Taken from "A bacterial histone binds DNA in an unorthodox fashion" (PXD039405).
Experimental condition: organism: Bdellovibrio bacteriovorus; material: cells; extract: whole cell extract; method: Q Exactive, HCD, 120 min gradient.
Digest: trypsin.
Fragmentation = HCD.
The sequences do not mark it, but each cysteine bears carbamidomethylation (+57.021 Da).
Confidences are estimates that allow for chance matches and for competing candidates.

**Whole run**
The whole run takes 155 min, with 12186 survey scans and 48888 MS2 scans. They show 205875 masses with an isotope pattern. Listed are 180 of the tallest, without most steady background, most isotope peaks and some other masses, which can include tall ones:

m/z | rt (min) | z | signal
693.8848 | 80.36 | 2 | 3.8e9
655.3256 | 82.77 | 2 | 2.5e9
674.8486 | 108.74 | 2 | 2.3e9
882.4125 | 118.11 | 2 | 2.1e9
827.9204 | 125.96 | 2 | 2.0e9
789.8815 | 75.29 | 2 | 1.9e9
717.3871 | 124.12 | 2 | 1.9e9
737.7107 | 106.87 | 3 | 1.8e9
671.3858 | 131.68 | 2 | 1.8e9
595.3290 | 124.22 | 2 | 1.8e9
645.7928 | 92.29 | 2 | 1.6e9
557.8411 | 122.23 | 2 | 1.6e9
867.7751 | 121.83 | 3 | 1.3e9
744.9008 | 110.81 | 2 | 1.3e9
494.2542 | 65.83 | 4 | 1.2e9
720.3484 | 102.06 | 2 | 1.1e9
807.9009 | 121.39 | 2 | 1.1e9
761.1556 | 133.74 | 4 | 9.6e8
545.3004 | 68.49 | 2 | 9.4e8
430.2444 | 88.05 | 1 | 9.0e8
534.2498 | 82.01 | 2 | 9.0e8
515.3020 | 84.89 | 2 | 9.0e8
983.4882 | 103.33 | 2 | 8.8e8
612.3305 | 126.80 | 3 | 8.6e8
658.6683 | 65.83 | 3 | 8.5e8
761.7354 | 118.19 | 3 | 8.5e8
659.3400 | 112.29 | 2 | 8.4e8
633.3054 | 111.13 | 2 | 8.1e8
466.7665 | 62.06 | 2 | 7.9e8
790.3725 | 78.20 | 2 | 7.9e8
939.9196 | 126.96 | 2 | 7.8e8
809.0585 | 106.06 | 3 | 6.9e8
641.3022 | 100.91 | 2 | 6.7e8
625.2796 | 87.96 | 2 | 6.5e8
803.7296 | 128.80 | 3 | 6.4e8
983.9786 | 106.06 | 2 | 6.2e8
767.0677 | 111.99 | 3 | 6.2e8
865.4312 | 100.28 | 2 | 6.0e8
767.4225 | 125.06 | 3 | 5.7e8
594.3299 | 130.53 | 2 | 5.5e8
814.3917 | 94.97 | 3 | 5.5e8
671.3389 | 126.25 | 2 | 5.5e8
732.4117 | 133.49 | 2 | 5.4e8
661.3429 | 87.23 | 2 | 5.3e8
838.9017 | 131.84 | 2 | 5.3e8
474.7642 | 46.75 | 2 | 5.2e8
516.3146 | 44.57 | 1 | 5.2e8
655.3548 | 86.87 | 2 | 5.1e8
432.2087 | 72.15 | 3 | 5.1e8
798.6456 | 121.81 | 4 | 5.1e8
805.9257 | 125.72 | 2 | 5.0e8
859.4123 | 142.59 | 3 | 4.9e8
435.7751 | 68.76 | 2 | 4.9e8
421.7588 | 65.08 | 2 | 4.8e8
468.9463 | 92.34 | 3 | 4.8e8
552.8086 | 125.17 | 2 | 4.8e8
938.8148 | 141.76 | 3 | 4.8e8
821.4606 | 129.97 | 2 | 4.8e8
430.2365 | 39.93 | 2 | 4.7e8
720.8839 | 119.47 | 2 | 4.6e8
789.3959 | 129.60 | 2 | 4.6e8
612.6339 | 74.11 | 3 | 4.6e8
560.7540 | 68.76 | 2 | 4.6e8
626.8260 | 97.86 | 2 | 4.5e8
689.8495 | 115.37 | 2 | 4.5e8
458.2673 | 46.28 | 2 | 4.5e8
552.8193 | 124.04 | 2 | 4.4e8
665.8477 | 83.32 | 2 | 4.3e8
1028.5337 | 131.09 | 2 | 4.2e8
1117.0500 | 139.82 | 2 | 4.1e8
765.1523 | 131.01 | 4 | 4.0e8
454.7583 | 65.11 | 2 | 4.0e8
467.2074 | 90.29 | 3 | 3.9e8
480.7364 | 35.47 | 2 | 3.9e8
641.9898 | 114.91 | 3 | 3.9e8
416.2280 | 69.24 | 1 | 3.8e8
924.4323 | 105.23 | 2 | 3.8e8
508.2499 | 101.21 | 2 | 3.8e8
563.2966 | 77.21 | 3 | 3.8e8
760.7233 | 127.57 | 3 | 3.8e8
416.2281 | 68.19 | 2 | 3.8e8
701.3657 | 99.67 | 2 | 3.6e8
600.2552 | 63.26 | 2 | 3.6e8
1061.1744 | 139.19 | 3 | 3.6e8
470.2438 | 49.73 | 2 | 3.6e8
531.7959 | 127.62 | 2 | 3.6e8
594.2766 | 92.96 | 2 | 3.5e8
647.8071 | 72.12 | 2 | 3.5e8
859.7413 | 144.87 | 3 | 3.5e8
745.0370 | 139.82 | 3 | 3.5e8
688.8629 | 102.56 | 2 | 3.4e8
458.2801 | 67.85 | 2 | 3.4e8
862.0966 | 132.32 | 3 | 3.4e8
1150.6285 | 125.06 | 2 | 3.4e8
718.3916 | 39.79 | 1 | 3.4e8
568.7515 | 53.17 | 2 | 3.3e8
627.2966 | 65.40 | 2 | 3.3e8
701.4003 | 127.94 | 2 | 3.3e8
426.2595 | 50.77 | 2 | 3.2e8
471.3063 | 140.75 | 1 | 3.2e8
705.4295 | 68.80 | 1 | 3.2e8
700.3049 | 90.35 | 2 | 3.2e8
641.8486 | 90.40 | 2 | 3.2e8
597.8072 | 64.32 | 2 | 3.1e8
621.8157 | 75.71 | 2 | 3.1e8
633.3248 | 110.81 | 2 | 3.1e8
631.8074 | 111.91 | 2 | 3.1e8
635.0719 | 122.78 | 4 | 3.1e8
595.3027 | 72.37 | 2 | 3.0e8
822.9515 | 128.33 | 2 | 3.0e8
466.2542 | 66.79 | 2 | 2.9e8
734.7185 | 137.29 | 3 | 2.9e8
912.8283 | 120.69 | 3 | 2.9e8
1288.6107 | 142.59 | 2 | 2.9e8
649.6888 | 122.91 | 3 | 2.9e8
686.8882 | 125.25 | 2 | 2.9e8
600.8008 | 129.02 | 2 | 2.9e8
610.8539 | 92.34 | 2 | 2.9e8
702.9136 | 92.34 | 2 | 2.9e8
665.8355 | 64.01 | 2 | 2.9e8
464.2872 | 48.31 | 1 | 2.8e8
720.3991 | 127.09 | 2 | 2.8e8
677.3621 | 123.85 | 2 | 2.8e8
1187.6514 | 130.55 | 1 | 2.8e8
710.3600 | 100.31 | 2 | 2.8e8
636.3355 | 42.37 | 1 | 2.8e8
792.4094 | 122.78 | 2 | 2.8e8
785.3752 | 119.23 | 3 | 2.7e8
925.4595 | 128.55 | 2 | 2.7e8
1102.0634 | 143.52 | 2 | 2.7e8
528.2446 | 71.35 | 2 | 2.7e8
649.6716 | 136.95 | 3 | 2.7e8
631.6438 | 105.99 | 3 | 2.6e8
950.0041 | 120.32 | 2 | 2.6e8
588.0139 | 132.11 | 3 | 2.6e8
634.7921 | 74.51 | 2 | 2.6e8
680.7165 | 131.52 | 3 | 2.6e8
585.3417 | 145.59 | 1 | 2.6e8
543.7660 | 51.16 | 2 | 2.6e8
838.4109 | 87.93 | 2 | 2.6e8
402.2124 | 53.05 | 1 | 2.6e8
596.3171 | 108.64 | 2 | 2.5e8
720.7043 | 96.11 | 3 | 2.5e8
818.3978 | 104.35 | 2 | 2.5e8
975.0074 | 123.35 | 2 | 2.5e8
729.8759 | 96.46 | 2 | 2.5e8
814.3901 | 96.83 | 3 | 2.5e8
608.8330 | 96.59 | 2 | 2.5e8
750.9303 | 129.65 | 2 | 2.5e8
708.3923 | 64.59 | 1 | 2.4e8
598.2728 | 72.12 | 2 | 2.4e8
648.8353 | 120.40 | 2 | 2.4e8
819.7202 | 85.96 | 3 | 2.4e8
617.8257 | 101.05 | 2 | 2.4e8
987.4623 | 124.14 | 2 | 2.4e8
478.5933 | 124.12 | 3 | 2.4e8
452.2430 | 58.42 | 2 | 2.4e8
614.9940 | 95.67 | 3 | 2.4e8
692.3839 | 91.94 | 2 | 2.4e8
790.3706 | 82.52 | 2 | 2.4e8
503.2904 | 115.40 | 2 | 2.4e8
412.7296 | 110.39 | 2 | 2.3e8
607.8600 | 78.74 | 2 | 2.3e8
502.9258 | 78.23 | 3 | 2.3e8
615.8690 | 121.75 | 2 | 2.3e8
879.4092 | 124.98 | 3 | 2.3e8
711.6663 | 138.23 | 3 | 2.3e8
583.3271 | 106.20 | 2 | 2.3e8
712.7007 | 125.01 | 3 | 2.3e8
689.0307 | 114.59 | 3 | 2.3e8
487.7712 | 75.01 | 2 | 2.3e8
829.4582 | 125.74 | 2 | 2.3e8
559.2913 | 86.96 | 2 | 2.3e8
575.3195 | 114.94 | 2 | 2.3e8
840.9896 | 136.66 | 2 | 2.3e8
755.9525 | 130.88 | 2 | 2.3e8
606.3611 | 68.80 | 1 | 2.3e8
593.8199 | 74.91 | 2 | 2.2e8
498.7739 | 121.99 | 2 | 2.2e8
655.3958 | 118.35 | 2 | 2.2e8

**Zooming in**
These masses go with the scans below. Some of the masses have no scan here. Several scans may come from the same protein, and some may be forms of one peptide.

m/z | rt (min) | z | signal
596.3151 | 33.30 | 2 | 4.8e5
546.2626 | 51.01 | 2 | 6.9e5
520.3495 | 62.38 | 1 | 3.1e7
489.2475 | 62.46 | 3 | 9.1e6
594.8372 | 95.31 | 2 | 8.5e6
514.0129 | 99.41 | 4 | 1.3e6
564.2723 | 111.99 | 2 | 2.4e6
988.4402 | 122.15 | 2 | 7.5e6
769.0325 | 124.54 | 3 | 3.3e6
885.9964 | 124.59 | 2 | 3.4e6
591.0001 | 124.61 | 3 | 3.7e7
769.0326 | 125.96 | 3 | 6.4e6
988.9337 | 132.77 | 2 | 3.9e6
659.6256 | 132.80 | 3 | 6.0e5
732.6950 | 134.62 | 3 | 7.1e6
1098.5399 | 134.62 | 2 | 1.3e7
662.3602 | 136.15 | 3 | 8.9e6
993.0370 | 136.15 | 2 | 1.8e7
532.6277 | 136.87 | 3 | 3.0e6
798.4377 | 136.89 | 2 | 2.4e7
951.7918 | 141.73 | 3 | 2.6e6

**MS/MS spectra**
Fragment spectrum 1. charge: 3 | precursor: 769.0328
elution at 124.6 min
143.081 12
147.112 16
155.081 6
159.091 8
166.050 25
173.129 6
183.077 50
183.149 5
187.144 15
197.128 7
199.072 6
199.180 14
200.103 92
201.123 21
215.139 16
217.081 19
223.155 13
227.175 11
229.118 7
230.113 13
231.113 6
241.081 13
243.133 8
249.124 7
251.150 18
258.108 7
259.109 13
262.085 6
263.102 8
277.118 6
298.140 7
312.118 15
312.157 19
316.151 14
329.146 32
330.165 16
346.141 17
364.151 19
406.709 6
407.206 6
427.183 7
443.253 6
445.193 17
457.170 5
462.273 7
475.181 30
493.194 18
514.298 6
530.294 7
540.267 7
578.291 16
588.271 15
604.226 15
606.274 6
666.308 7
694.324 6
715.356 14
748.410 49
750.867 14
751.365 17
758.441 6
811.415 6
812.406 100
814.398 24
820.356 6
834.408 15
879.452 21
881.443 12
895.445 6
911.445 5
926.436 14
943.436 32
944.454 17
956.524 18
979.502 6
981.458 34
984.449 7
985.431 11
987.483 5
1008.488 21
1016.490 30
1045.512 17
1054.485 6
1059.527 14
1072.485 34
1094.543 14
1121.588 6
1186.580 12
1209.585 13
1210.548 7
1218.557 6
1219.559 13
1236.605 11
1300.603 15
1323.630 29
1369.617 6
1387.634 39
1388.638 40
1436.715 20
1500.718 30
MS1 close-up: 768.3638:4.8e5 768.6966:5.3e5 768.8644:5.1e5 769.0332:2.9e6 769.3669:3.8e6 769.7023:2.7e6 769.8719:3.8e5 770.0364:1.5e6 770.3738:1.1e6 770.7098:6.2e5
Ion assignments:
m/z 147.11: y1 +K
m/z 578.29: y5
m/z 715.36: y6 +H
m/z 812.41: y7 +P
m/z 406.71: y7++
m/z 943.44: y8 +M
m/z 1072.49: y9 +E
m/z 1300.60: y11 +DI
m/z 1387.63: y12 +S
m/z 694.32: y12++
m/z 1500.72: y13 +L
m/z 750.87: y13++
m/z 200.10: b2 +AQ
m/z 329.15: b3 +E
m/z 514.30: y5-CH4SO
m/z 748.41: y7-CH4SO
m/z 879.45: y8-CH4SO
m/z 1008.49: y9-CH4SO
m/z 1054.49: y9-H2O
m/z 1236.61: y11-CH4SO
m/z 1323.63: y12-CH4SO
m/z 1369.62: y12-H2O
m/z 1436.72: y13-CH4SO
m/z 183.08: b2-NH3
m/z 312.12: b3-NH3
m/z 987.48: b9-H2O
m/z 298.14: int(LSD-H2O)
m/z 312.16: int(DTI-H2O)
m/z 316.15: int(LSD)
m/z 330.17: int(DTI)
m/z 346.14: int(FDT-H2O)
m/z 364.15: int(FDT)
m/z 443.25: int(DTIL)
m/z 445.19: int(SDIE)
m/z 493.19: int(EFDT)
m/z 666.31: int(PHM[Oxidation]NGL)
m/z 751.37: y13++ isotope
m/z 1388.64: y12 isotope
Ranked matches:
* AQEFDTILSDIEMPHM[Oxidation]NGLK - 99%
Protein: Two-component response regulator (Bd0299, Q6MR02)

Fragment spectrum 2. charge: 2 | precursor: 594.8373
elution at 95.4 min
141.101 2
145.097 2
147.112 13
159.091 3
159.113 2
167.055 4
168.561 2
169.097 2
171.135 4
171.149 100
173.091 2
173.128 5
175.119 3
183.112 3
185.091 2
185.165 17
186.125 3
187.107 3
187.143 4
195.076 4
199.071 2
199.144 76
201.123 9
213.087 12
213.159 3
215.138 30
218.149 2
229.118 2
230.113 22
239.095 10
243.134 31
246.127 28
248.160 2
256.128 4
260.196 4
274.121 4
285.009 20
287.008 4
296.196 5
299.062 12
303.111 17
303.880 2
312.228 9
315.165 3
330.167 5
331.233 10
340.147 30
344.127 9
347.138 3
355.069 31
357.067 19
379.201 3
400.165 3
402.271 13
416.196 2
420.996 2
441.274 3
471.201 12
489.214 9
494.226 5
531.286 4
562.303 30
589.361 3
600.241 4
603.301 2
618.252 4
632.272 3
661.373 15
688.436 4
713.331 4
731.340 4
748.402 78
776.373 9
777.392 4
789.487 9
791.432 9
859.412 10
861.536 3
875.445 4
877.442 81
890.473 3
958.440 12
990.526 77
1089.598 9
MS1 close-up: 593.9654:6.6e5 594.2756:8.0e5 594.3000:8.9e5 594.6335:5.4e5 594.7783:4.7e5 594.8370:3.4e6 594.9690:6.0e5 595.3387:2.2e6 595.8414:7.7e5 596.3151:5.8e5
Ion assignments:
m/z 147.11: y1 +K
m/z 260.20: y2 +L
m/z 331.23: y3 +A
m/z 402.27: y4 +A
m/z 562.30: y5 +C
m/z 661.37: y6 +V
m/z 748.40: y7 +S
m/z 877.44: y8 +E
m/z 990.53: y9 +I
m/z 1089.60: y10 +V
m/z 199.14: b2 +VV
m/z 312.23: b3 +I
m/z 441.27: b4 +E
m/z 171.15: a2
m/z 159.11: int(SV-CO)
m/z 169.10: int(SV-H2O)
m/z 185.17: int(VI-CO)
m/z 187.11: int(SV)
m/z 213.16: int(VI)
m/z 215.14: int(IE-CO)
m/z 243.13: int(IE)
m/z 303.11: int(CAA)
m/z 330.17: int(IES)
m/z 347.14: int(SVC)
m/z 416.20: int(CAAL)
Ranked matches:
* VVIESVCAALK - 99%
Protein: Two-component response regulator (Bd0299, Q6MR02)

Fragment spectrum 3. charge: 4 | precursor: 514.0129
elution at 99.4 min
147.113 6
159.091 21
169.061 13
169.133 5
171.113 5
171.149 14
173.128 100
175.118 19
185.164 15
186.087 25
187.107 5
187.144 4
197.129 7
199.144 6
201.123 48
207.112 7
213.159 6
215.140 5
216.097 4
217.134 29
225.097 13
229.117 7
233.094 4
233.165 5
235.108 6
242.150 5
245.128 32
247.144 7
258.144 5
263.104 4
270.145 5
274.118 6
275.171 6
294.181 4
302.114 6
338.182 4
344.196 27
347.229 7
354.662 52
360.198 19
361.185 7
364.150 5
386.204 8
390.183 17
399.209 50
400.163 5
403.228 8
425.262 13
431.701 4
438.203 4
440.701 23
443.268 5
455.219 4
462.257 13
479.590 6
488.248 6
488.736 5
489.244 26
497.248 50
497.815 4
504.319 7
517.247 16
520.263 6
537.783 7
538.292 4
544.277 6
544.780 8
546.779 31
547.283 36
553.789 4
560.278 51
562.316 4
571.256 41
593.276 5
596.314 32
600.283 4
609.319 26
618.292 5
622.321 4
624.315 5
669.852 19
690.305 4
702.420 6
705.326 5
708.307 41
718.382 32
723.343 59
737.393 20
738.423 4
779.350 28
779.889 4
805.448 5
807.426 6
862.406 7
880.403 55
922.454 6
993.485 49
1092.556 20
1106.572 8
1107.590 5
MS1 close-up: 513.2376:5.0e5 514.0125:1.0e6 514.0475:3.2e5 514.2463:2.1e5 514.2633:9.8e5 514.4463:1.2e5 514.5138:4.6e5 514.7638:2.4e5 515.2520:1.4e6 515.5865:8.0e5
Ion assignments:
m/z 175.12: y1 +R
m/z 399.21: y3 +HS
m/z 571.26: y5 +GD
m/z 708.31: y6 +H
m/z 354.66: y6++
m/z 779.35: y7 +A
m/z 390.18: y7++
m/z 880.40: y8 +T
m/z 440.70: y8++
m/z 993.49: y9 +L
m/z 497.25: y9++
m/z 1092.56: y10 +V
m/z 546.78: y10++
m/z 596.31: y11++ +V
m/z 669.85: y12++ +F
m/z 718.38: y13++ +P
m/z 201.12: b2 +SL
m/z 258.14: b3 +G
m/z 386.20: b4 +Q
m/z 517.25: b5 +M
m/z 618.29: b6 +T
m/z 862.41: b8 +PF
m/z 245.13: y2-NH3
m/z 690.31: y6-H2O
m/z 431.70: y8-H2O++
m/z 488.25: y9-H2O++
m/z 488.74: y9-NH3++
m/z 537.78: y10-H2O++
m/z 600.28: b6-H2O
m/z 173.13: a2
m/z 171.11: int(LG)
m/z 171.15: int(VV-CO)
m/z 185.16: int(VL-CO)
m/z 186.09: int(GQ)
m/z 199.14: int(VV)
m/z 213.16: int(VL)
m/z 225.10: int(HS)
m/z 233.09: int(MT)
m/z 247.14: int(FV)
m/z 344.20: int(PFV)
m/z 443.27: int(PFVV)
m/z 547.28: y10++ isotope
Ranked matches:
* SLGQMTPFVVLTAHGDHSR - 99%
Protein: Two-component response regulator (Bd0299, Q6MR02)
Likely co-fragmented peptide: LTNSGSFDWDISHLADGSTHHLR/5 at m/z 514.05, with b2 215.14, y3 425.26, y4 562.32, y7 807.43, y8 922.45, y10 1106.57

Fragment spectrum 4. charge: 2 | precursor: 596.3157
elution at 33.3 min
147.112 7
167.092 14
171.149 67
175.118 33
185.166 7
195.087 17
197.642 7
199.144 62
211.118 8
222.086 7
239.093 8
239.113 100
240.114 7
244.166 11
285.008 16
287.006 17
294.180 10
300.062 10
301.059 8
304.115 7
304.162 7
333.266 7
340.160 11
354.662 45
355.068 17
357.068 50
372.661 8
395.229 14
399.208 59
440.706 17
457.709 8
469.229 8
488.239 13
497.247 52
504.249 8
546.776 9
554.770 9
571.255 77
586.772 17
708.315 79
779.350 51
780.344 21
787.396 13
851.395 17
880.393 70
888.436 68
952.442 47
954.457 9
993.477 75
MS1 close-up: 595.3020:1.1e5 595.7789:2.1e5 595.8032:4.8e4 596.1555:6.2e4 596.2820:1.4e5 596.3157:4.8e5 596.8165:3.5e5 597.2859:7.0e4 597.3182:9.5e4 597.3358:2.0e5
Relative to scan 3, the neutral mass is about 861.41 Da lighter. Recurring here: scan 3's y6, y6++, y7, y8, y8++, y9, y9++ and y10++.
Ion assignments:
m/z 175.12: y1 +R
m/z 399.21: y3 +HS
m/z 571.26: y5 +GD
m/z 708.32: y6 +H
m/z 354.66: y6++
m/z 779.35: y7 +A
m/z 880.39: y8 +T
m/z 440.71: y8++
m/z 993.48: y9 +L
m/z 497.25: y9++
m/z 546.78: y10++ +V
m/z 199.14: b2 +VV
m/z 488.24: y9-H2O++
m/z 171.15: a2
m/z 167.09: int(HG-CO)
m/z 195.09: int(HG)
Ranked matches:
* VVLTAHGDHSR - 99%
Protein: Two-component response regulator (Bd0299, Q6MR02)

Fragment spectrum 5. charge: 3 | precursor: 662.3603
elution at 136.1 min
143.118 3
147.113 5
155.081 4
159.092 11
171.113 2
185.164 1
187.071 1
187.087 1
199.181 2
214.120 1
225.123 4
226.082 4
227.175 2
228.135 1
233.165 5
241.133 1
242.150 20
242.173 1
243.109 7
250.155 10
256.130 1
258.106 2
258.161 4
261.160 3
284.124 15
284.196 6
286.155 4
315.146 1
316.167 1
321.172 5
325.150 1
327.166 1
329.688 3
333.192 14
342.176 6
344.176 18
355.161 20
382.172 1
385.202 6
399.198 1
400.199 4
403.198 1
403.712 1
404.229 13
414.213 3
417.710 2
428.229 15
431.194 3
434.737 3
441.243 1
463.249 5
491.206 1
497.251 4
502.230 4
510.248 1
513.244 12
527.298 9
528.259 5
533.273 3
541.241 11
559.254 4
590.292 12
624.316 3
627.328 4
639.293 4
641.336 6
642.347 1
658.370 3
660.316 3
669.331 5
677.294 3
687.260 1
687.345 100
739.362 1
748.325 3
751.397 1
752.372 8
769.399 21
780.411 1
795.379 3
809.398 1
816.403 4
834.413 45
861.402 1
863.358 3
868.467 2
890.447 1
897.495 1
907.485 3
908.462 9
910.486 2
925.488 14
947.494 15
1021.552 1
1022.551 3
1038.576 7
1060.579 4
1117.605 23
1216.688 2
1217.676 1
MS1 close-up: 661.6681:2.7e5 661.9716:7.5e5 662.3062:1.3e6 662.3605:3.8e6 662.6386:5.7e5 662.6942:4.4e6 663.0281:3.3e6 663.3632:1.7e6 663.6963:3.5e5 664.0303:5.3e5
Ion assignments:
m/z 147.11: y1 +K
m/z 333.19: y2 +W
m/z 404.23: y3 +A
m/z 533.27: y4 +E
m/z 590.29: y5 +G
m/z 687.35: y6 +P
m/z 344.18: y6++
m/z 834.41: y7 +F
m/z 417.71: y7++
m/z 947.49: y8 +L
m/z 1060.58: y9 +L
m/z 1117.61: y10 +G
m/z 242.15: b2 +IQ
m/z 428.23: b3 +W
m/z 527.30: b4 +V
m/z 641.34: b5 +N
m/z 769.40: b6 +Q
m/z 868.47: b7 +V
m/z 925.49: b8 +G
m/z 1038.58: b9 +L
m/z 316.17: y2-NH3
m/z 669.33: y6-H2O
m/z 816.40: y7-H2O
m/z 225.12: b2-NH3
m/z 624.32: b5-NH3
m/z 752.37: b6-NH3
m/z 907.49: b8-H2O
m/z 908.46: b8-NH3
m/z 1021.55: b9-NH3
m/z 897.50: a8
m/z 143.12: int(GL-CO)
m/z 155.08: int(PG)
m/z 171.11: int(GL)
m/z 187.07: int(GE)
m/z 199.18: int(LL-CO)
m/z 214.12: int(VN)
m/z 227.18: int(LL)
m/z 228.14: int(QV)
m/z 233.17: int(LF-CO)
m/z 243.11: int(NQ)
m/z 258.11: int(GEA)
m/z 258.16: int(WV-CO)
m/z 261.16: int(LF)
m/z 284.12: int(PGE)
m/z 284.20: int(GLL)
m/z 286.16: int(WV)
m/z 315.15: int(QW)
m/z 342.18: int(VNQ)
m/z 355.16: int(PGEA)
m/z 399.20: int(NQVG)
m/z 400.20: int(WVN)
m/z 414.21: int(QWV)
m/z 431.19: int(FPGE)
m/z 441.24: int(VNQV)
m/z 528.26: int(QWVN)
m/z 541.24: int(PGEAW)
m/z 159.09: imm. W
Ranked matches:
* IQWVNQVGLLFPGEAWK - 99%
Protein: Alginate export domain-containing protein (Bd3348, Q6MI29)
Likely co-fragmented peptide: VIGGFEEEFLDAWNDDK/3 at m/z 661.97, with y4 491.21, y6 748.33, b8 861.40, y7 863.36

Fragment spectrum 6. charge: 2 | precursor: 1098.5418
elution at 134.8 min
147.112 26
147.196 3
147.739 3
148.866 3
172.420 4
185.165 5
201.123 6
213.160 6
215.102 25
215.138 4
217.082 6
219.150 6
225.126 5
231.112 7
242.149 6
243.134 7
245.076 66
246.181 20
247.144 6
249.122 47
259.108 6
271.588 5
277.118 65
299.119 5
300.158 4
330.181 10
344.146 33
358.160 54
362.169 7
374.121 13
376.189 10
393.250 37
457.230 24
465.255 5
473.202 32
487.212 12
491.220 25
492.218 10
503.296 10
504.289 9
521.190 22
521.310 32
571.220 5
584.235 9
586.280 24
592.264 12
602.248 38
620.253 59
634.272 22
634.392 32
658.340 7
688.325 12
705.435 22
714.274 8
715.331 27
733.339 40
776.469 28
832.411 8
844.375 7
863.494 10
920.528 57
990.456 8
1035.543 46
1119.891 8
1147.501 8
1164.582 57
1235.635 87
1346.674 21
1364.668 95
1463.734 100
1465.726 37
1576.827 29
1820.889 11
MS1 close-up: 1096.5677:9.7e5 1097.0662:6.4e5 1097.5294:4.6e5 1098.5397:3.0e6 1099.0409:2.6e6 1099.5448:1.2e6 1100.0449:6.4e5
Ion assignments:
m/z 147.11: y1 +K
m/z 246.18: y2 +V
m/z 393.25: y3 +F
m/z 521.31: y4 +Q
m/z 634.39: y5 +L
m/z 705.44: y6 +A
m/z 776.47: y7 +A
m/z 863.49: y8 +S
m/z 920.53: y9 +G
m/z 1035.54: y10 +D
m/z 1164.58: y11 +E
m/z 1235.64: y12 +A
m/z 1364.67: y13 +E
m/z 1463.73: y14 +V
m/z 1576.83: y15 +I
m/z 1820.89: y17 +DE
m/z 277.12: b2 +EF
m/z 376.19: b3 +V
m/z 491.22: b4 +D
m/z 620.25: b5 +E
m/z 733.34: b6 +I
m/z 832.41: b7 +V
m/z 503.30: y4-H2O
m/z 504.29: y4-NH3
m/z 1346.67: y13-H2O
m/z 259.11: b2-H2O
m/z 473.20: b4-H2O
m/z 602.25: b5-H2O
m/z 715.33: b6-H2O
m/z 249.12: a2
m/z 592.26: a5
m/z 185.17: int(IV-CO)
m/z 213.16: int(IV)
m/z 215.10: int(VD)
m/z 215.14: int(EI-CO)
m/z 217.08: int(DE-CO)
m/z 219.15: int(FV-CO)
m/z 242.15: int(LQ)
m/z 243.13: int(EI)
m/z 245.08: int(DE)
m/z 247.14: int(FV)
m/z 300.16: int(VEA)
m/z 344.15: int(VDE)
m/z 358.16: int(DEI)
m/z 362.17: int(FVD)
m/z 457.23: int(VDEI)
Ranked matches:
* EFVDEIVEAEDGSAALQFVK - 99%
Protein: Two-component response regulator (Bd0299, Q6MR02)

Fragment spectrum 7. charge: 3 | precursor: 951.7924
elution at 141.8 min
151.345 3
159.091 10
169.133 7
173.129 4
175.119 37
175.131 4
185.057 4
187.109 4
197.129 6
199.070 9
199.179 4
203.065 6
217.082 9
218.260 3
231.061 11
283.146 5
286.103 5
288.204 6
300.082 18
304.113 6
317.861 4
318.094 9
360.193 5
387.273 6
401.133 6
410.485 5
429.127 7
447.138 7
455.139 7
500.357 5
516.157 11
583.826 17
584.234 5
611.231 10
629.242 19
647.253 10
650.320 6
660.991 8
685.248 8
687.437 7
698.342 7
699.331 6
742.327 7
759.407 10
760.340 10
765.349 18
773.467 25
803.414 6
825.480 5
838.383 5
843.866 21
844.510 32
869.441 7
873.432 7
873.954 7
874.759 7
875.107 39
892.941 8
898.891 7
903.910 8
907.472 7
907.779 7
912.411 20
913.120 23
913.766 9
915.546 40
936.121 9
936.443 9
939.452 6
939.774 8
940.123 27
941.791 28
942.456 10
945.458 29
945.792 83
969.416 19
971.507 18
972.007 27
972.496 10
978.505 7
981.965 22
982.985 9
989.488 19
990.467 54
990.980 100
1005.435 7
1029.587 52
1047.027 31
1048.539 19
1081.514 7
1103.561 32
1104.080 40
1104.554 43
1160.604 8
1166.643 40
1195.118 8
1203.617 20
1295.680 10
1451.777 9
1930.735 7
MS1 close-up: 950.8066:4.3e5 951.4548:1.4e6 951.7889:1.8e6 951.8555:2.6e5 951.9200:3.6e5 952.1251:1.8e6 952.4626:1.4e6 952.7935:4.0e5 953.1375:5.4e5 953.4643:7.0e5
Ion assignments: none
Ranked matches: no reliable match

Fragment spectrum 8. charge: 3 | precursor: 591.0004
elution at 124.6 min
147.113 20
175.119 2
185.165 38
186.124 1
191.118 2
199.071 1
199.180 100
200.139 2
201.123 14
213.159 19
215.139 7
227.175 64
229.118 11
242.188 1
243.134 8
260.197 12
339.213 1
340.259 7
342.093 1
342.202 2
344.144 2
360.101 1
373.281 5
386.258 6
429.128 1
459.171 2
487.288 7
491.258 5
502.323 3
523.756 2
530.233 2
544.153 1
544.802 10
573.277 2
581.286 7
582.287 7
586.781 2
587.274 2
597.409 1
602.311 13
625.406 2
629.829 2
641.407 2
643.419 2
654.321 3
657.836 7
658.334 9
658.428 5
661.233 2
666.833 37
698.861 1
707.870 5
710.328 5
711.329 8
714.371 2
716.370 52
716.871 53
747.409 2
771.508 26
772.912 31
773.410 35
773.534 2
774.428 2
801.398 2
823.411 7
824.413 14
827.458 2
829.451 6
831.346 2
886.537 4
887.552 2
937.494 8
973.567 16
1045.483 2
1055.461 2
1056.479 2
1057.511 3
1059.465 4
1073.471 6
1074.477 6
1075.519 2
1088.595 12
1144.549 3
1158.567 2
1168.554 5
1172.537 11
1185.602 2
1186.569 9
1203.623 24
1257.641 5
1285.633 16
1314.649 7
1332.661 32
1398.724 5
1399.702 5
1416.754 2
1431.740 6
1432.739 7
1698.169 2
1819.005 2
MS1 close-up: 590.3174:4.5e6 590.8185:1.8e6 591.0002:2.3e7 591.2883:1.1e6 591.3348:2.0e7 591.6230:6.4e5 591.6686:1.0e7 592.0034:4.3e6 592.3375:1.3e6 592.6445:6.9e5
Ion assignments:
m/z 147.11: y1 +K
m/z 260.20: y2 +L
m/z 373.28: y3 +L
m/z 502.32: y4 +E
m/z 658.43: y5 +R
m/z 771.51: y6 +I
m/z 386.26: y6++
m/z 886.54: y7 +D
m/z 973.57: y8 +S
m/z 487.29: y8++
m/z 1088.60: y9 +D
m/z 544.80: y9++
m/z 1203.62: y10 +D
m/z 602.31: y10++
m/z 1332.66: y11 +E
m/z 666.83: y11++
m/z 1431.74: y12 +V
m/z 716.37: y12++
m/z 772.91: y13++ +I
m/z 829.45: y14++ +L
m/z 227.18: b2 +LL
m/z 340.26: b3 +I
m/z 242.19: y2-H2O
m/z 1185.60: y10-H2O
m/z 1314.65: y11-H2O
m/z 657.84: y11-H2O++
m/z 199.18: a2
m/z 185.17: int(IV-CO)
m/z 201.12: int(VE-CO)
m/z 213.16: int(IV)
m/z 215.14: int(EL-CO)
m/z 229.12: int(VE)
m/z 243.13: int(EL)
m/z 342.09: int(EDD-H2O)
m/z 342.20: int(IVE)
m/z 344.14: int(VED)
m/z 360.10: int(EDD)
m/z 459.17: int(VEDD)
m/z 658.33: y11-H2O++ isotope
m/z 716.87: y12++ isotope
m/z 773.41: y13++ isotope
m/z 1432.74: y12 isotope
Ranked matches:
* LLIVEDDSDIRELLK - 99%
Protein: Two-component response regulator (Bd0299, Q6MR02)

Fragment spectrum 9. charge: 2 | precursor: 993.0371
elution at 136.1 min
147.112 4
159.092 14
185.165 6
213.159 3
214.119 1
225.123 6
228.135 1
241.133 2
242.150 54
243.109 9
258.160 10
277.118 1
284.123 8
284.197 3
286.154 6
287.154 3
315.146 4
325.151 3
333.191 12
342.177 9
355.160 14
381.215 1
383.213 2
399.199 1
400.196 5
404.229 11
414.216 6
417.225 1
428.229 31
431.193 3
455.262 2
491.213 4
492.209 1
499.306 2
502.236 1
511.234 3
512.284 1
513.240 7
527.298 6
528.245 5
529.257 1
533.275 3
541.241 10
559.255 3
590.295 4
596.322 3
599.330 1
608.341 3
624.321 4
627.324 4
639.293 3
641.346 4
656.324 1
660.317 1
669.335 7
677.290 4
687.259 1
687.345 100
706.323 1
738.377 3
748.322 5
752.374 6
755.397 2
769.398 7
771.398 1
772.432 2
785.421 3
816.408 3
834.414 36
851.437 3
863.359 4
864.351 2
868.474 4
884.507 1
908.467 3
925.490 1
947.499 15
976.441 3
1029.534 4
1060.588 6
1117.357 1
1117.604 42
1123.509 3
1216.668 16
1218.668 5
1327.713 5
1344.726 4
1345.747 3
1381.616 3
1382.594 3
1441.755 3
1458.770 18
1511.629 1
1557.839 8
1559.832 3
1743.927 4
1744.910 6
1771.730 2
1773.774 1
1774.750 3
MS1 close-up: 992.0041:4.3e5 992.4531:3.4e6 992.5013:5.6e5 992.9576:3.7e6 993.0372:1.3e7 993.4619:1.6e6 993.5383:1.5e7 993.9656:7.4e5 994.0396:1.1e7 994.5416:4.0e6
Same neutral mass as scan 5, in a different charge state and at about the same time. Recurring here: scan 5's y3, y4, y5, y6, y7, y8, y9 and y10.
Ion assignments:
m/z 147.11: y1 +K
m/z 333.19: y2 +W
m/z 404.23: y3 +A
m/z 533.28: y4 +E
m/z 590.30: y5 +G
m/z 687.35: y6 +P
m/z 834.41: y7 +F
m/z 947.50: y8 +L
m/z 1060.59: y9 +L
m/z 1117.60: y10 +G
m/z 1216.67: y11 +V
m/z 1344.73: y12 +Q
m/z 1458.77: y13 +N
m/z 1557.84: y14 +V
m/z 1743.93: y15 +W
m/z 242.15: b2 +IQ
m/z 428.23: b3 +W
m/z 527.30: b4 +V
m/z 641.35: b5 +N
m/z 769.40: b6 +Q
m/z 868.47: b7 +V
m/z 925.49: b8 +G
m/z 669.34: y6-H2O
m/z 816.41: y7-H2O
m/z 1327.71: y12-NH3
m/z 1441.76: y13-NH3
m/z 225.12: b2-NH3
m/z 624.32: b5-NH3
m/z 752.37: b6-NH3
m/z 851.44: b7-NH3
m/z 908.47: b8-NH3
m/z 499.31: a4
m/z 214.12: int(VN)
m/z 228.14: int(QV)
m/z 243.11: int(NQ)
m/z 258.16: int(WV-CO)
m/z 284.12: int(PGE)
m/z 284.20: int(GLL)
m/z 286.15: int(WV)
m/z 315.15: int(QW)
m/z 342.18: int(VNQ)
m/z 355.16: int(PGEA)
m/z 399.20: int(NQVG)
m/z 400.20: int(WVN)
m/z 414.22: int(QWV)
m/z 431.19: int(FPGE)
m/z 541.24: int(PGEAW)
m/z 159.09: imm. W
Ranked matches:
* IQWVNQVGLLFPGEAWK - 99%
Protein: Alginate export domain-containing protein (Bd3348, Q6MI29)
Likely co-fragmented peptide: VIGGFEEEFLDAWNDDK/2 at m/z 992.45, with b2 213.16, y4 491.21, y5 677.29, y6 748.32, y8 976.44, y9 1123.51

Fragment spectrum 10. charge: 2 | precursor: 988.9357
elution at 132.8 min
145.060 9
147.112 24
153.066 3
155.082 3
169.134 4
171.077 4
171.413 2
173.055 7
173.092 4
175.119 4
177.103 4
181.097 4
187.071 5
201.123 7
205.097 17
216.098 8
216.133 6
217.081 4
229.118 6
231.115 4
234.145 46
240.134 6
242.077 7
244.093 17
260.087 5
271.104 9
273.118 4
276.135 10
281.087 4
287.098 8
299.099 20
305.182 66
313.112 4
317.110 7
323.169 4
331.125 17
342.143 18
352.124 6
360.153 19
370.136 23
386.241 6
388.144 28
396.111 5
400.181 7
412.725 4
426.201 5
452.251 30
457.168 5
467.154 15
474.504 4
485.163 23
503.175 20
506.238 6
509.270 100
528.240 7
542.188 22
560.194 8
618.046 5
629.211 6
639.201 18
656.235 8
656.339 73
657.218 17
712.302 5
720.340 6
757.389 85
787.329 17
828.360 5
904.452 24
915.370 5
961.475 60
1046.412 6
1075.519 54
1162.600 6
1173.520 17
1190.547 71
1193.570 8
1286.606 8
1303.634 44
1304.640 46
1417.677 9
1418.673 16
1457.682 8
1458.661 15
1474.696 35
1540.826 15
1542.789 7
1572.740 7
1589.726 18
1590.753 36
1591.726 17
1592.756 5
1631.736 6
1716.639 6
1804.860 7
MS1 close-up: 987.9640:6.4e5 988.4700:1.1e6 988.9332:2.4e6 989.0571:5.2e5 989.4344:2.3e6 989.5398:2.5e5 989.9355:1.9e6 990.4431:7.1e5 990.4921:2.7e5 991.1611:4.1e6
Ion assignments:
m/z 147.11: y1 +K
m/z 234.15: y2 +S
m/z 305.18: y3 +A
m/z 452.25: y4 +F
m/z 509.27: y5 +G
m/z 656.34: y6 +F
m/z 757.39: y7 +T
m/z 904.45: y8 +F
m/z 961.48: y9 +G
m/z 1075.52: y10 +N
m/z 1190.55: y11 +D
m/z 1303.63: y12 +L
m/z 1417.68: y13 +N
m/z 1474.70: y14 +G
m/z 1589.73: y15 +D
m/z 173.06: b2 +N[Deamidated]G
m/z 260.09: b3 +S
m/z 317.11: b4 +G
m/z 388.14: b5 +A
m/z 503.18: b6 +D
m/z 560.19: b7 +G
m/z 787.33: b9 +NL
m/z 216.13: y2-H2O
m/z 1173.52: y11-NH3
m/z 1286.61: y12-NH3
m/z 1457.68: y14-NH3
m/z 242.08: b3-H2O
m/z 299.10: b4-H2O
m/z 370.14: b5-H2O
m/z 485.16: b6-H2O
m/z 542.19: b7-H2O
m/z 656.24: b8-H2O
m/z 657.22: b8-NH3
m/z 145.06: a2
m/z 360.15: a5
m/z 177.10: int(GF-CO)
m/z 187.07: int(AD)
m/z 201.12: int(LD-CO)
m/z 205.10: int(GF)
m/z 216.10: int(SGA)
m/z 229.12: int(LD)
m/z 244.09: int(GAD)
m/z 273.12: int(GSGA)
m/z 276.14: int(GFA)
m/z 287.10: int(DGN)
m/z 331.13: int(SGAD)
m/z 400.18: int(DGNL)
m/z 1304.64: y12 isotope
Ranked matches:
* N[Deamidated]GSGADGNLDNGFTFGFASK - 99%
Protein: Alginate export domain-containing protein (Bd3348, Q6MI29)

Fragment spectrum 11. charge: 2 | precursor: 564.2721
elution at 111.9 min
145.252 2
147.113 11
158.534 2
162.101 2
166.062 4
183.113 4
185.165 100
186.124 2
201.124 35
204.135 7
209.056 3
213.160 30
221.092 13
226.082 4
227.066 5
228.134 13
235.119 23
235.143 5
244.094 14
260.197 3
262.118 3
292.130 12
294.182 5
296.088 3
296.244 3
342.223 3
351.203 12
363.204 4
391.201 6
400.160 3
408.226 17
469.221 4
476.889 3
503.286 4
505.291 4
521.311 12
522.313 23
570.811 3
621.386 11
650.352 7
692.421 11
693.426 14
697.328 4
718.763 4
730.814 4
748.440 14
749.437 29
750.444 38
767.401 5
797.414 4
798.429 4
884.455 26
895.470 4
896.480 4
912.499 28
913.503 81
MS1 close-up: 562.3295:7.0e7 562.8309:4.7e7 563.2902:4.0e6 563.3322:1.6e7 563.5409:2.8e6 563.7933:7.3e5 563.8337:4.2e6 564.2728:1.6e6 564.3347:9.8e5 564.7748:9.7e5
Ion assignments:
m/z 147.11: y1 +K
m/z 260.20: y2 +L
m/z 503.29: y4 +NE
m/z 650.35: y5 +F
m/z 797.41: y6 +F
m/z 884.46: y7 +S
m/z 244.09: b2 +DQ
m/z 226.08: b2-H2O
m/z 227.07: b2-NH3
Ranked matches:
* DQSFFNELK - 90%
Protein: Solute-binding protein family 3/N-terminal domain-containing protein (Bd0257, Q6MR42)

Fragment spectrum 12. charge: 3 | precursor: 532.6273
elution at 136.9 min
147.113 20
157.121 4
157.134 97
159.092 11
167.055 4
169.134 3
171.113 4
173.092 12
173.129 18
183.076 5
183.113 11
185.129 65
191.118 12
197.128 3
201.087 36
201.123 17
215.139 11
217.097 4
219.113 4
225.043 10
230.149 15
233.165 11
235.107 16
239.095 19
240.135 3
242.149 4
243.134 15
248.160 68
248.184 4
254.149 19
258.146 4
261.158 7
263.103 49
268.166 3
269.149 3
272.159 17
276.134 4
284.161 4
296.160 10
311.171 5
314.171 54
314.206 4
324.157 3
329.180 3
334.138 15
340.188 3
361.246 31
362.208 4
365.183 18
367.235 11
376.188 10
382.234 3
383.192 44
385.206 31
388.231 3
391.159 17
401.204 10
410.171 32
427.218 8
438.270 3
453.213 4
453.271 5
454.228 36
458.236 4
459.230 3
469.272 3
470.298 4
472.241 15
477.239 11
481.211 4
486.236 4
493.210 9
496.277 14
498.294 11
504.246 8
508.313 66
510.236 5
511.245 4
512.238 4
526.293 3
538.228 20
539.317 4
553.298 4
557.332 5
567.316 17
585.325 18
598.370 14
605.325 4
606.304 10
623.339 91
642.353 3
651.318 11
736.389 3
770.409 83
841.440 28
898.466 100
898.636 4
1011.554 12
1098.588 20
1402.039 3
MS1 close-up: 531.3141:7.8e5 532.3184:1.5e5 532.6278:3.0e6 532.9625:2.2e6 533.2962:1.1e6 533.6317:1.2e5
Ion assignments:
m/z 147.11: y1 +K
m/z 248.16: y2 +T
m/z 361.25: y3 +I
m/z 508.31: y4 +F
m/z 623.34: y5 +D
m/z 770.41: y6 +F
m/z 841.44: y7 +A
m/z 898.47: y8 +G
m/z 1011.55: y9 +L
m/z 1098.59: y10 +S
m/z 185.13: b2 +AL
m/z 314.17: b3 +E
m/z 385.21: b4 +A
m/z 498.29: b5 +L
m/z 585.33: b6 +S
m/z 230.15: y2-H2O
m/z 605.33: y5-H2O
m/z 296.16: b3-H2O
m/z 567.32: b6-H2O
m/z 157.13: a2
m/z 470.30: a5
m/z 557.33: a6
m/z 171.11: int(LG)
m/z 173.09: int(EA-CO)
m/z 173.13: int(LS-CO)
m/z 183.08: int(EA-H2O)
m/z 183.11: int(LS-H2O)
m/z 191.12: int(AF-CO)
m/z 197.13: int(IT-H2O)
m/z 201.09: int(EA)
m/z 201.12: int(LS)
m/z 215.14: int(IT)
m/z 219.11: int(AF)
m/z 233.17: int(FI-CO)
m/z 235.11: int(FD-CO)
m/z 240.14: int(SLG-H2O)
m/z 242.15: int(LGA)
m/z 243.13: int(LE)
m/z 254.15: int(ALS-H2O)
m/z 258.15: int(SLG)
m/z 261.16: int(FI)
m/z 263.10: int(FD)
m/z 272.16: int(ALS)
m/z 276.13: int(GAF)
m/z 314.21: int(LSL)
m/z 329.18: int(SLGA)
m/z 334.14: int(AFD)
m/z 362.21: int(FIT)
m/z 376.19: int(DFI)
m/z 391.16: int(GAFD)
m/z 401.20: int(EALS)
m/z 410.17: int(FDF)
m/z 481.21: int(AFDF)
Ranked matches:
* ALEALSLGAFDFITK - 99%
Protein: Two-component response regulator (Bd0299, Q6MR02)

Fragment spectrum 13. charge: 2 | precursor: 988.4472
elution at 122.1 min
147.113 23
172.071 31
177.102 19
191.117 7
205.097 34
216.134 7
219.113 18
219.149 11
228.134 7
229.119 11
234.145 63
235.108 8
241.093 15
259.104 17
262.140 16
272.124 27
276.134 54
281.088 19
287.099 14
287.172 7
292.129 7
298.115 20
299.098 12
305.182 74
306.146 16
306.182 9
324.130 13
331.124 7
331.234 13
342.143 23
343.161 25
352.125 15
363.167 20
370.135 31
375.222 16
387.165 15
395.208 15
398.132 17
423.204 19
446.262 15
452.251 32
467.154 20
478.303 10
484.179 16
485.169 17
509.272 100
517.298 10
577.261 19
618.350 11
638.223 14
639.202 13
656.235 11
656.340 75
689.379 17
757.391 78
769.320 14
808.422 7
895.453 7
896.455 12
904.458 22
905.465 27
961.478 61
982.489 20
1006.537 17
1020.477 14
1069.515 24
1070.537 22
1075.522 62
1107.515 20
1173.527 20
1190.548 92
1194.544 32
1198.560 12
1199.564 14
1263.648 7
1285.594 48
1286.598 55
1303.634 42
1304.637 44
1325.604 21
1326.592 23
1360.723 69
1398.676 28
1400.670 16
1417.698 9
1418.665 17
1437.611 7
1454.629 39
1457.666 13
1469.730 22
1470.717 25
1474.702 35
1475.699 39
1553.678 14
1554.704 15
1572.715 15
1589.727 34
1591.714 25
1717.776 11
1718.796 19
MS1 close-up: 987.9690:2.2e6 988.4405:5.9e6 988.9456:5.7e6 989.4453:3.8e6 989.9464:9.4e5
Against scan 10, this peptide measures about 0.98 Da lighter. Shared peaks include scan 10's y7, y8, y9, y10, y11, y12, y14 and y15. Moved by the same mass: that scan's b3 to 259.10, b5 to 387.17.
Ion assignments:
m/z 147.11: y1 +K
m/z 234.15: y2 +S
m/z 305.18: y3 +A
m/z 452.25: y4 +F
m/z 509.27: y5 +G
m/z 656.34: y6 +F
m/z 757.39: y7 +T
m/z 904.46: y8 +F
m/z 961.48: y9 +G
m/z 1075.52: y10 +N
m/z 1190.55: y11 +D
m/z 1303.63: y12 +L
m/z 1474.70: y14 +GN
m/z 1589.73: y15 +D
m/z 1717.78: y17 +GA
m/z 172.07: b2 +NG
m/z 259.10: b3 +S
m/z 387.17: b5 +GA
m/z 216.13: y2-H2O
m/z 287.17: y3-H2O
m/z 1173.53: y11-NH3
m/z 1286.60: y12-NH3
m/z 1457.67: y14-NH3
m/z 241.09: b3-H2O
m/z 298.12: b4-H2O
m/z 299.10: b4-NH3
m/z 370.14: b5-NH3
m/z 484.18: b6-H2O
m/z 177.10: int(GF-CO)
m/z 191.12: int(FA-CO)
m/z 205.10: int(GF)
m/z 219.11: int(FA)
m/z 228.13: int(NL)
m/z 229.12: int(LD)
m/z 276.13: int(GFA)
m/z 287.10: int(DGN)
m/z 306.15: int(GFT)
m/z 331.12: int(SGAD)
m/z 363.17: int(GFAS)
m/z 423.20: int(FGFA)
m/z 1304.64: y12 isotope
m/z 1475.70: y14 isotope
Ranked matches:
* NGSGADGNLDNGFTFGFASK - 99%
Protein: Alginate export domain-containing protein (Bd3348, Q6MI29)
Likely co-fragmented peptide: DVGAYALSESSSGSDAFALK/2 at m/z 987.97, with b3 272.12, y3 331.23, b4 343.16, y4 478.30, b6 577.26, y8 808.42, y9 895.45, y10 982.49, y11 1069.52, y12 1198.56, y13 1285.59, y14 1398.68

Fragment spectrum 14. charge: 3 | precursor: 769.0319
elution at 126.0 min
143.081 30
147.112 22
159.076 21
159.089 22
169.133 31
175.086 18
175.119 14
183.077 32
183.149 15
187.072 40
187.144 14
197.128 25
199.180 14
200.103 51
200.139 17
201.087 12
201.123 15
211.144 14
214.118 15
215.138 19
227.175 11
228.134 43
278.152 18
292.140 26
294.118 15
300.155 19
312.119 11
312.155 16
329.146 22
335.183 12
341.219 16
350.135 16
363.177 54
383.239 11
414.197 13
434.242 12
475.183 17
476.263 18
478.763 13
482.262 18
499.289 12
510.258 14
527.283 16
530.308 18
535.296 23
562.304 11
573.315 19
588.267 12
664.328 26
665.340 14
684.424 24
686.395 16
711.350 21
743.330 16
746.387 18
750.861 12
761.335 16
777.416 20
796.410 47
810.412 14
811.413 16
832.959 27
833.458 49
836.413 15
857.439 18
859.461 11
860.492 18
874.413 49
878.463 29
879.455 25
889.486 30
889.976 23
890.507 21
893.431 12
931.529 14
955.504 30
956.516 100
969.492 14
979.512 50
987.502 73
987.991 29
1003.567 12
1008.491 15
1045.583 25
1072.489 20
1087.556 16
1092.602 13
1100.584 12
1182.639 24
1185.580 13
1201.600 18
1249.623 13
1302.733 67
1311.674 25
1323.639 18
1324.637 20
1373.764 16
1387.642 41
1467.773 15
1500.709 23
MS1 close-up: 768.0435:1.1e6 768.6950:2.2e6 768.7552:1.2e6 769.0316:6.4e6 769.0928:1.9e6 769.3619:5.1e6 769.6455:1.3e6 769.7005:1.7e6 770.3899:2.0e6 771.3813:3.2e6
Same precursor as scan 1. A modification may sit on another residue here, which would move the fragments between the two sites. The peaks in common include that scan's b2, b3, y1, y9, y12, y13 and y13++.
Ion assignments:
m/z 147.11: y1 +K
m/z 562.30: y5
m/z 796.41: y7 +PH
m/z 1072.49: y9 +EM[Oxidation]
m/z 1185.58: y10 +I
m/z 1387.64: y12 +SD
m/z 1500.71: y13 +L
m/z 750.86: y13++
m/z 200.10: b2 +AQ
m/z 329.15: b3 +E
m/z 879.46: y8-CH4SO
m/z 1008.49: y9-CH4SO
m/z 1323.64: y12-CH4SO
m/z 183.08: b2-NH3
m/z 312.12: b3-NH3
m/z 1324.64: y12-CH4SO isotope
Ranked matches:
* AQEFDTILSDIEM[Oxidation]PHMNGLK - 90%
Protein: Two-component response regulator (Bd0299, Q6MR02)
Likely co-fragmented peptide: GELNILPGHAPLITTLETGVMK/3 at m/z 768.76, with b2 187.07, y2 278.15, b3 300.16, b4 414.20, y4 434.24, b5 527.28, y7 777.42, y8 878.46, y9 979.51, y10 1092.60, y12 1302.73, y13 1373.76

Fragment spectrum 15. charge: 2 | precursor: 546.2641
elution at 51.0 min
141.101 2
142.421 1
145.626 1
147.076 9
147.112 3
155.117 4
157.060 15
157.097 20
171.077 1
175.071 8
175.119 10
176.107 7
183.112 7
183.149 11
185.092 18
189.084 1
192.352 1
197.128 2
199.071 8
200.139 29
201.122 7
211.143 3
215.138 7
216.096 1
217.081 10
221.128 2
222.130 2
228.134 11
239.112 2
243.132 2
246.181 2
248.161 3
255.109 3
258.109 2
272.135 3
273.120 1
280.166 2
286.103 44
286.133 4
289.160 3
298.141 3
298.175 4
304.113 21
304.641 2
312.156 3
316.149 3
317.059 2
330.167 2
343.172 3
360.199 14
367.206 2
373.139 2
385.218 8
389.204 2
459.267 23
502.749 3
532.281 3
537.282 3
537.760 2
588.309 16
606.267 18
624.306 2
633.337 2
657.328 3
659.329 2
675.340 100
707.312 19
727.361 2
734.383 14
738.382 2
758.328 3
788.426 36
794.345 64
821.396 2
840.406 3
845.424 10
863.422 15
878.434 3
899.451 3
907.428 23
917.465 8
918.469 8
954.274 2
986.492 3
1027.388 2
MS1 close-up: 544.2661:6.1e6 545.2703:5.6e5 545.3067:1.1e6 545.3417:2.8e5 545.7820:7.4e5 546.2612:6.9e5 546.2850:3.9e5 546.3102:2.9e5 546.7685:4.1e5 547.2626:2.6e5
Ion assignments:
m/z 175.12: y1 +R
m/z 289.16: y2 +N
m/z 606.27: y5 +GEM
m/z 707.31: y6 +T
m/z 794.35: y7 +S
m/z 907.43: y8 +I
m/z 502.75: y9++ +P
m/z 185.09: b2 +SP
m/z 298.18: b3 +I
m/z 272.14: y2-NH3
m/z 280.17: b3-H2O
m/z 157.10: a2
Ranked matches:
* SPISTGEMNR - 90%
Protein: Solute-binding protein family 3/N-terminal domain-containing protein (Bd0257, Q6MR42)
Likely co-fragmented peptide: NLETTFHTK/2 at m/z 545.78, with y1 147.11, b2 228.13, y2 248.16, y3 385.22, y5 633.34, y6 734.38, y7 863.42

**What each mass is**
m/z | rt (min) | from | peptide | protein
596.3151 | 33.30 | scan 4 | VVLTAHGDHSR | Two-component response regulator (Q6MR02)
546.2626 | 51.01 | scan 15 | SPISTGEMNR | Solute-binding protein family 3/N-terminal domain-containing protein (Q6MR42)
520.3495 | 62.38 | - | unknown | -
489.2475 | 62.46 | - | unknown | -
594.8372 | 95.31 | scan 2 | VVIESVCAALK | Two-component response regulator (Q6MR02)
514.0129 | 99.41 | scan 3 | SLGQMTPFVVLTAHGDHSR | Two-component response regulator (Q6MR02)
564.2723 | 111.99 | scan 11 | DQSFFNELK | Solute-binding protein family 3/N-terminal domain-containing protein (Q6MR42)
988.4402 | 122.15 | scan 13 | NGSGADGNLDNGFTFGFASK | Alginate export domain-containing protein (Q6MI29)
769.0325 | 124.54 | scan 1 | AQEFDTILSDIEMPHM[Oxidation]NGLK | Two-component response regulator (Q6MR02)
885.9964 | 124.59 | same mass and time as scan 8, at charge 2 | LLIVEDDSDIRELLK | Two-component response regulator (Q6MR02)
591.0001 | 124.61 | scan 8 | LLIVEDDSDIRELLK | Two-component response regulator (Q6MR02)
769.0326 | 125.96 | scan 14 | AQEFDTILSDIEM[Oxidation]PHMNGLK | Two-component response regulator (Q6MR02)
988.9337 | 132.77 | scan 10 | N[Deamidated]GSGADGNLDNGFTFGFASK | Alginate export domain-containing protein (Q6MI29)
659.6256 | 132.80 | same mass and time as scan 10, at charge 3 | N[Deamidated]GSGADGNLDNGFTFGFASK | Alginate export domain-containing protein (Q6MI29)
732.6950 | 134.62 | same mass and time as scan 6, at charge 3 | EFVDEIVEAEDGSAALQFVK | Two-component response regulator (Q6MR02)
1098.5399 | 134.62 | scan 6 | EFVDEIVEAEDGSAALQFVK | Two-component response regulator (Q6MR02)
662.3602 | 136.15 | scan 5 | IQWVNQVGLLFPGEAWK | Alginate export domain-containing protein (Q6MI29)
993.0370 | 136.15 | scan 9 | IQWVNQVGLLFPGEAWK | Alginate export domain-containing protein (Q6MI29)
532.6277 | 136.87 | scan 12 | ALEALSLGAFDFITK | Two-component response regulator (Q6MR02)
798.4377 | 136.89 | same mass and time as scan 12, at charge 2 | ALEALSLGAFDFITK | Two-component response regulator (Q6MR02)
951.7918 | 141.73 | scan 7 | unknown | -

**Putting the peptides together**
- Scans 1, 2, 3, 4, 6, 8, 12 and 14: 7 peptides of Two-component response regulator (Bd0299, Q6MR02). These scans cover residues 11-25, 30-69, 76-109 and 115-125 of its 167 residues.
- Scans 5, 9, 10 and 13: 2 peptides of Alginate export domain-containing protein (Bd3348, Q6MI29). These scans cover residues 435-471 of its 476 residues.
- Scans 11 and 15: 2 peptides of Solute-binding protein family 3/N-terminal domain-containing protein (Bd0257, Q6MR42). These scans cover residues 117-125 and 217-226 of its 251 residues.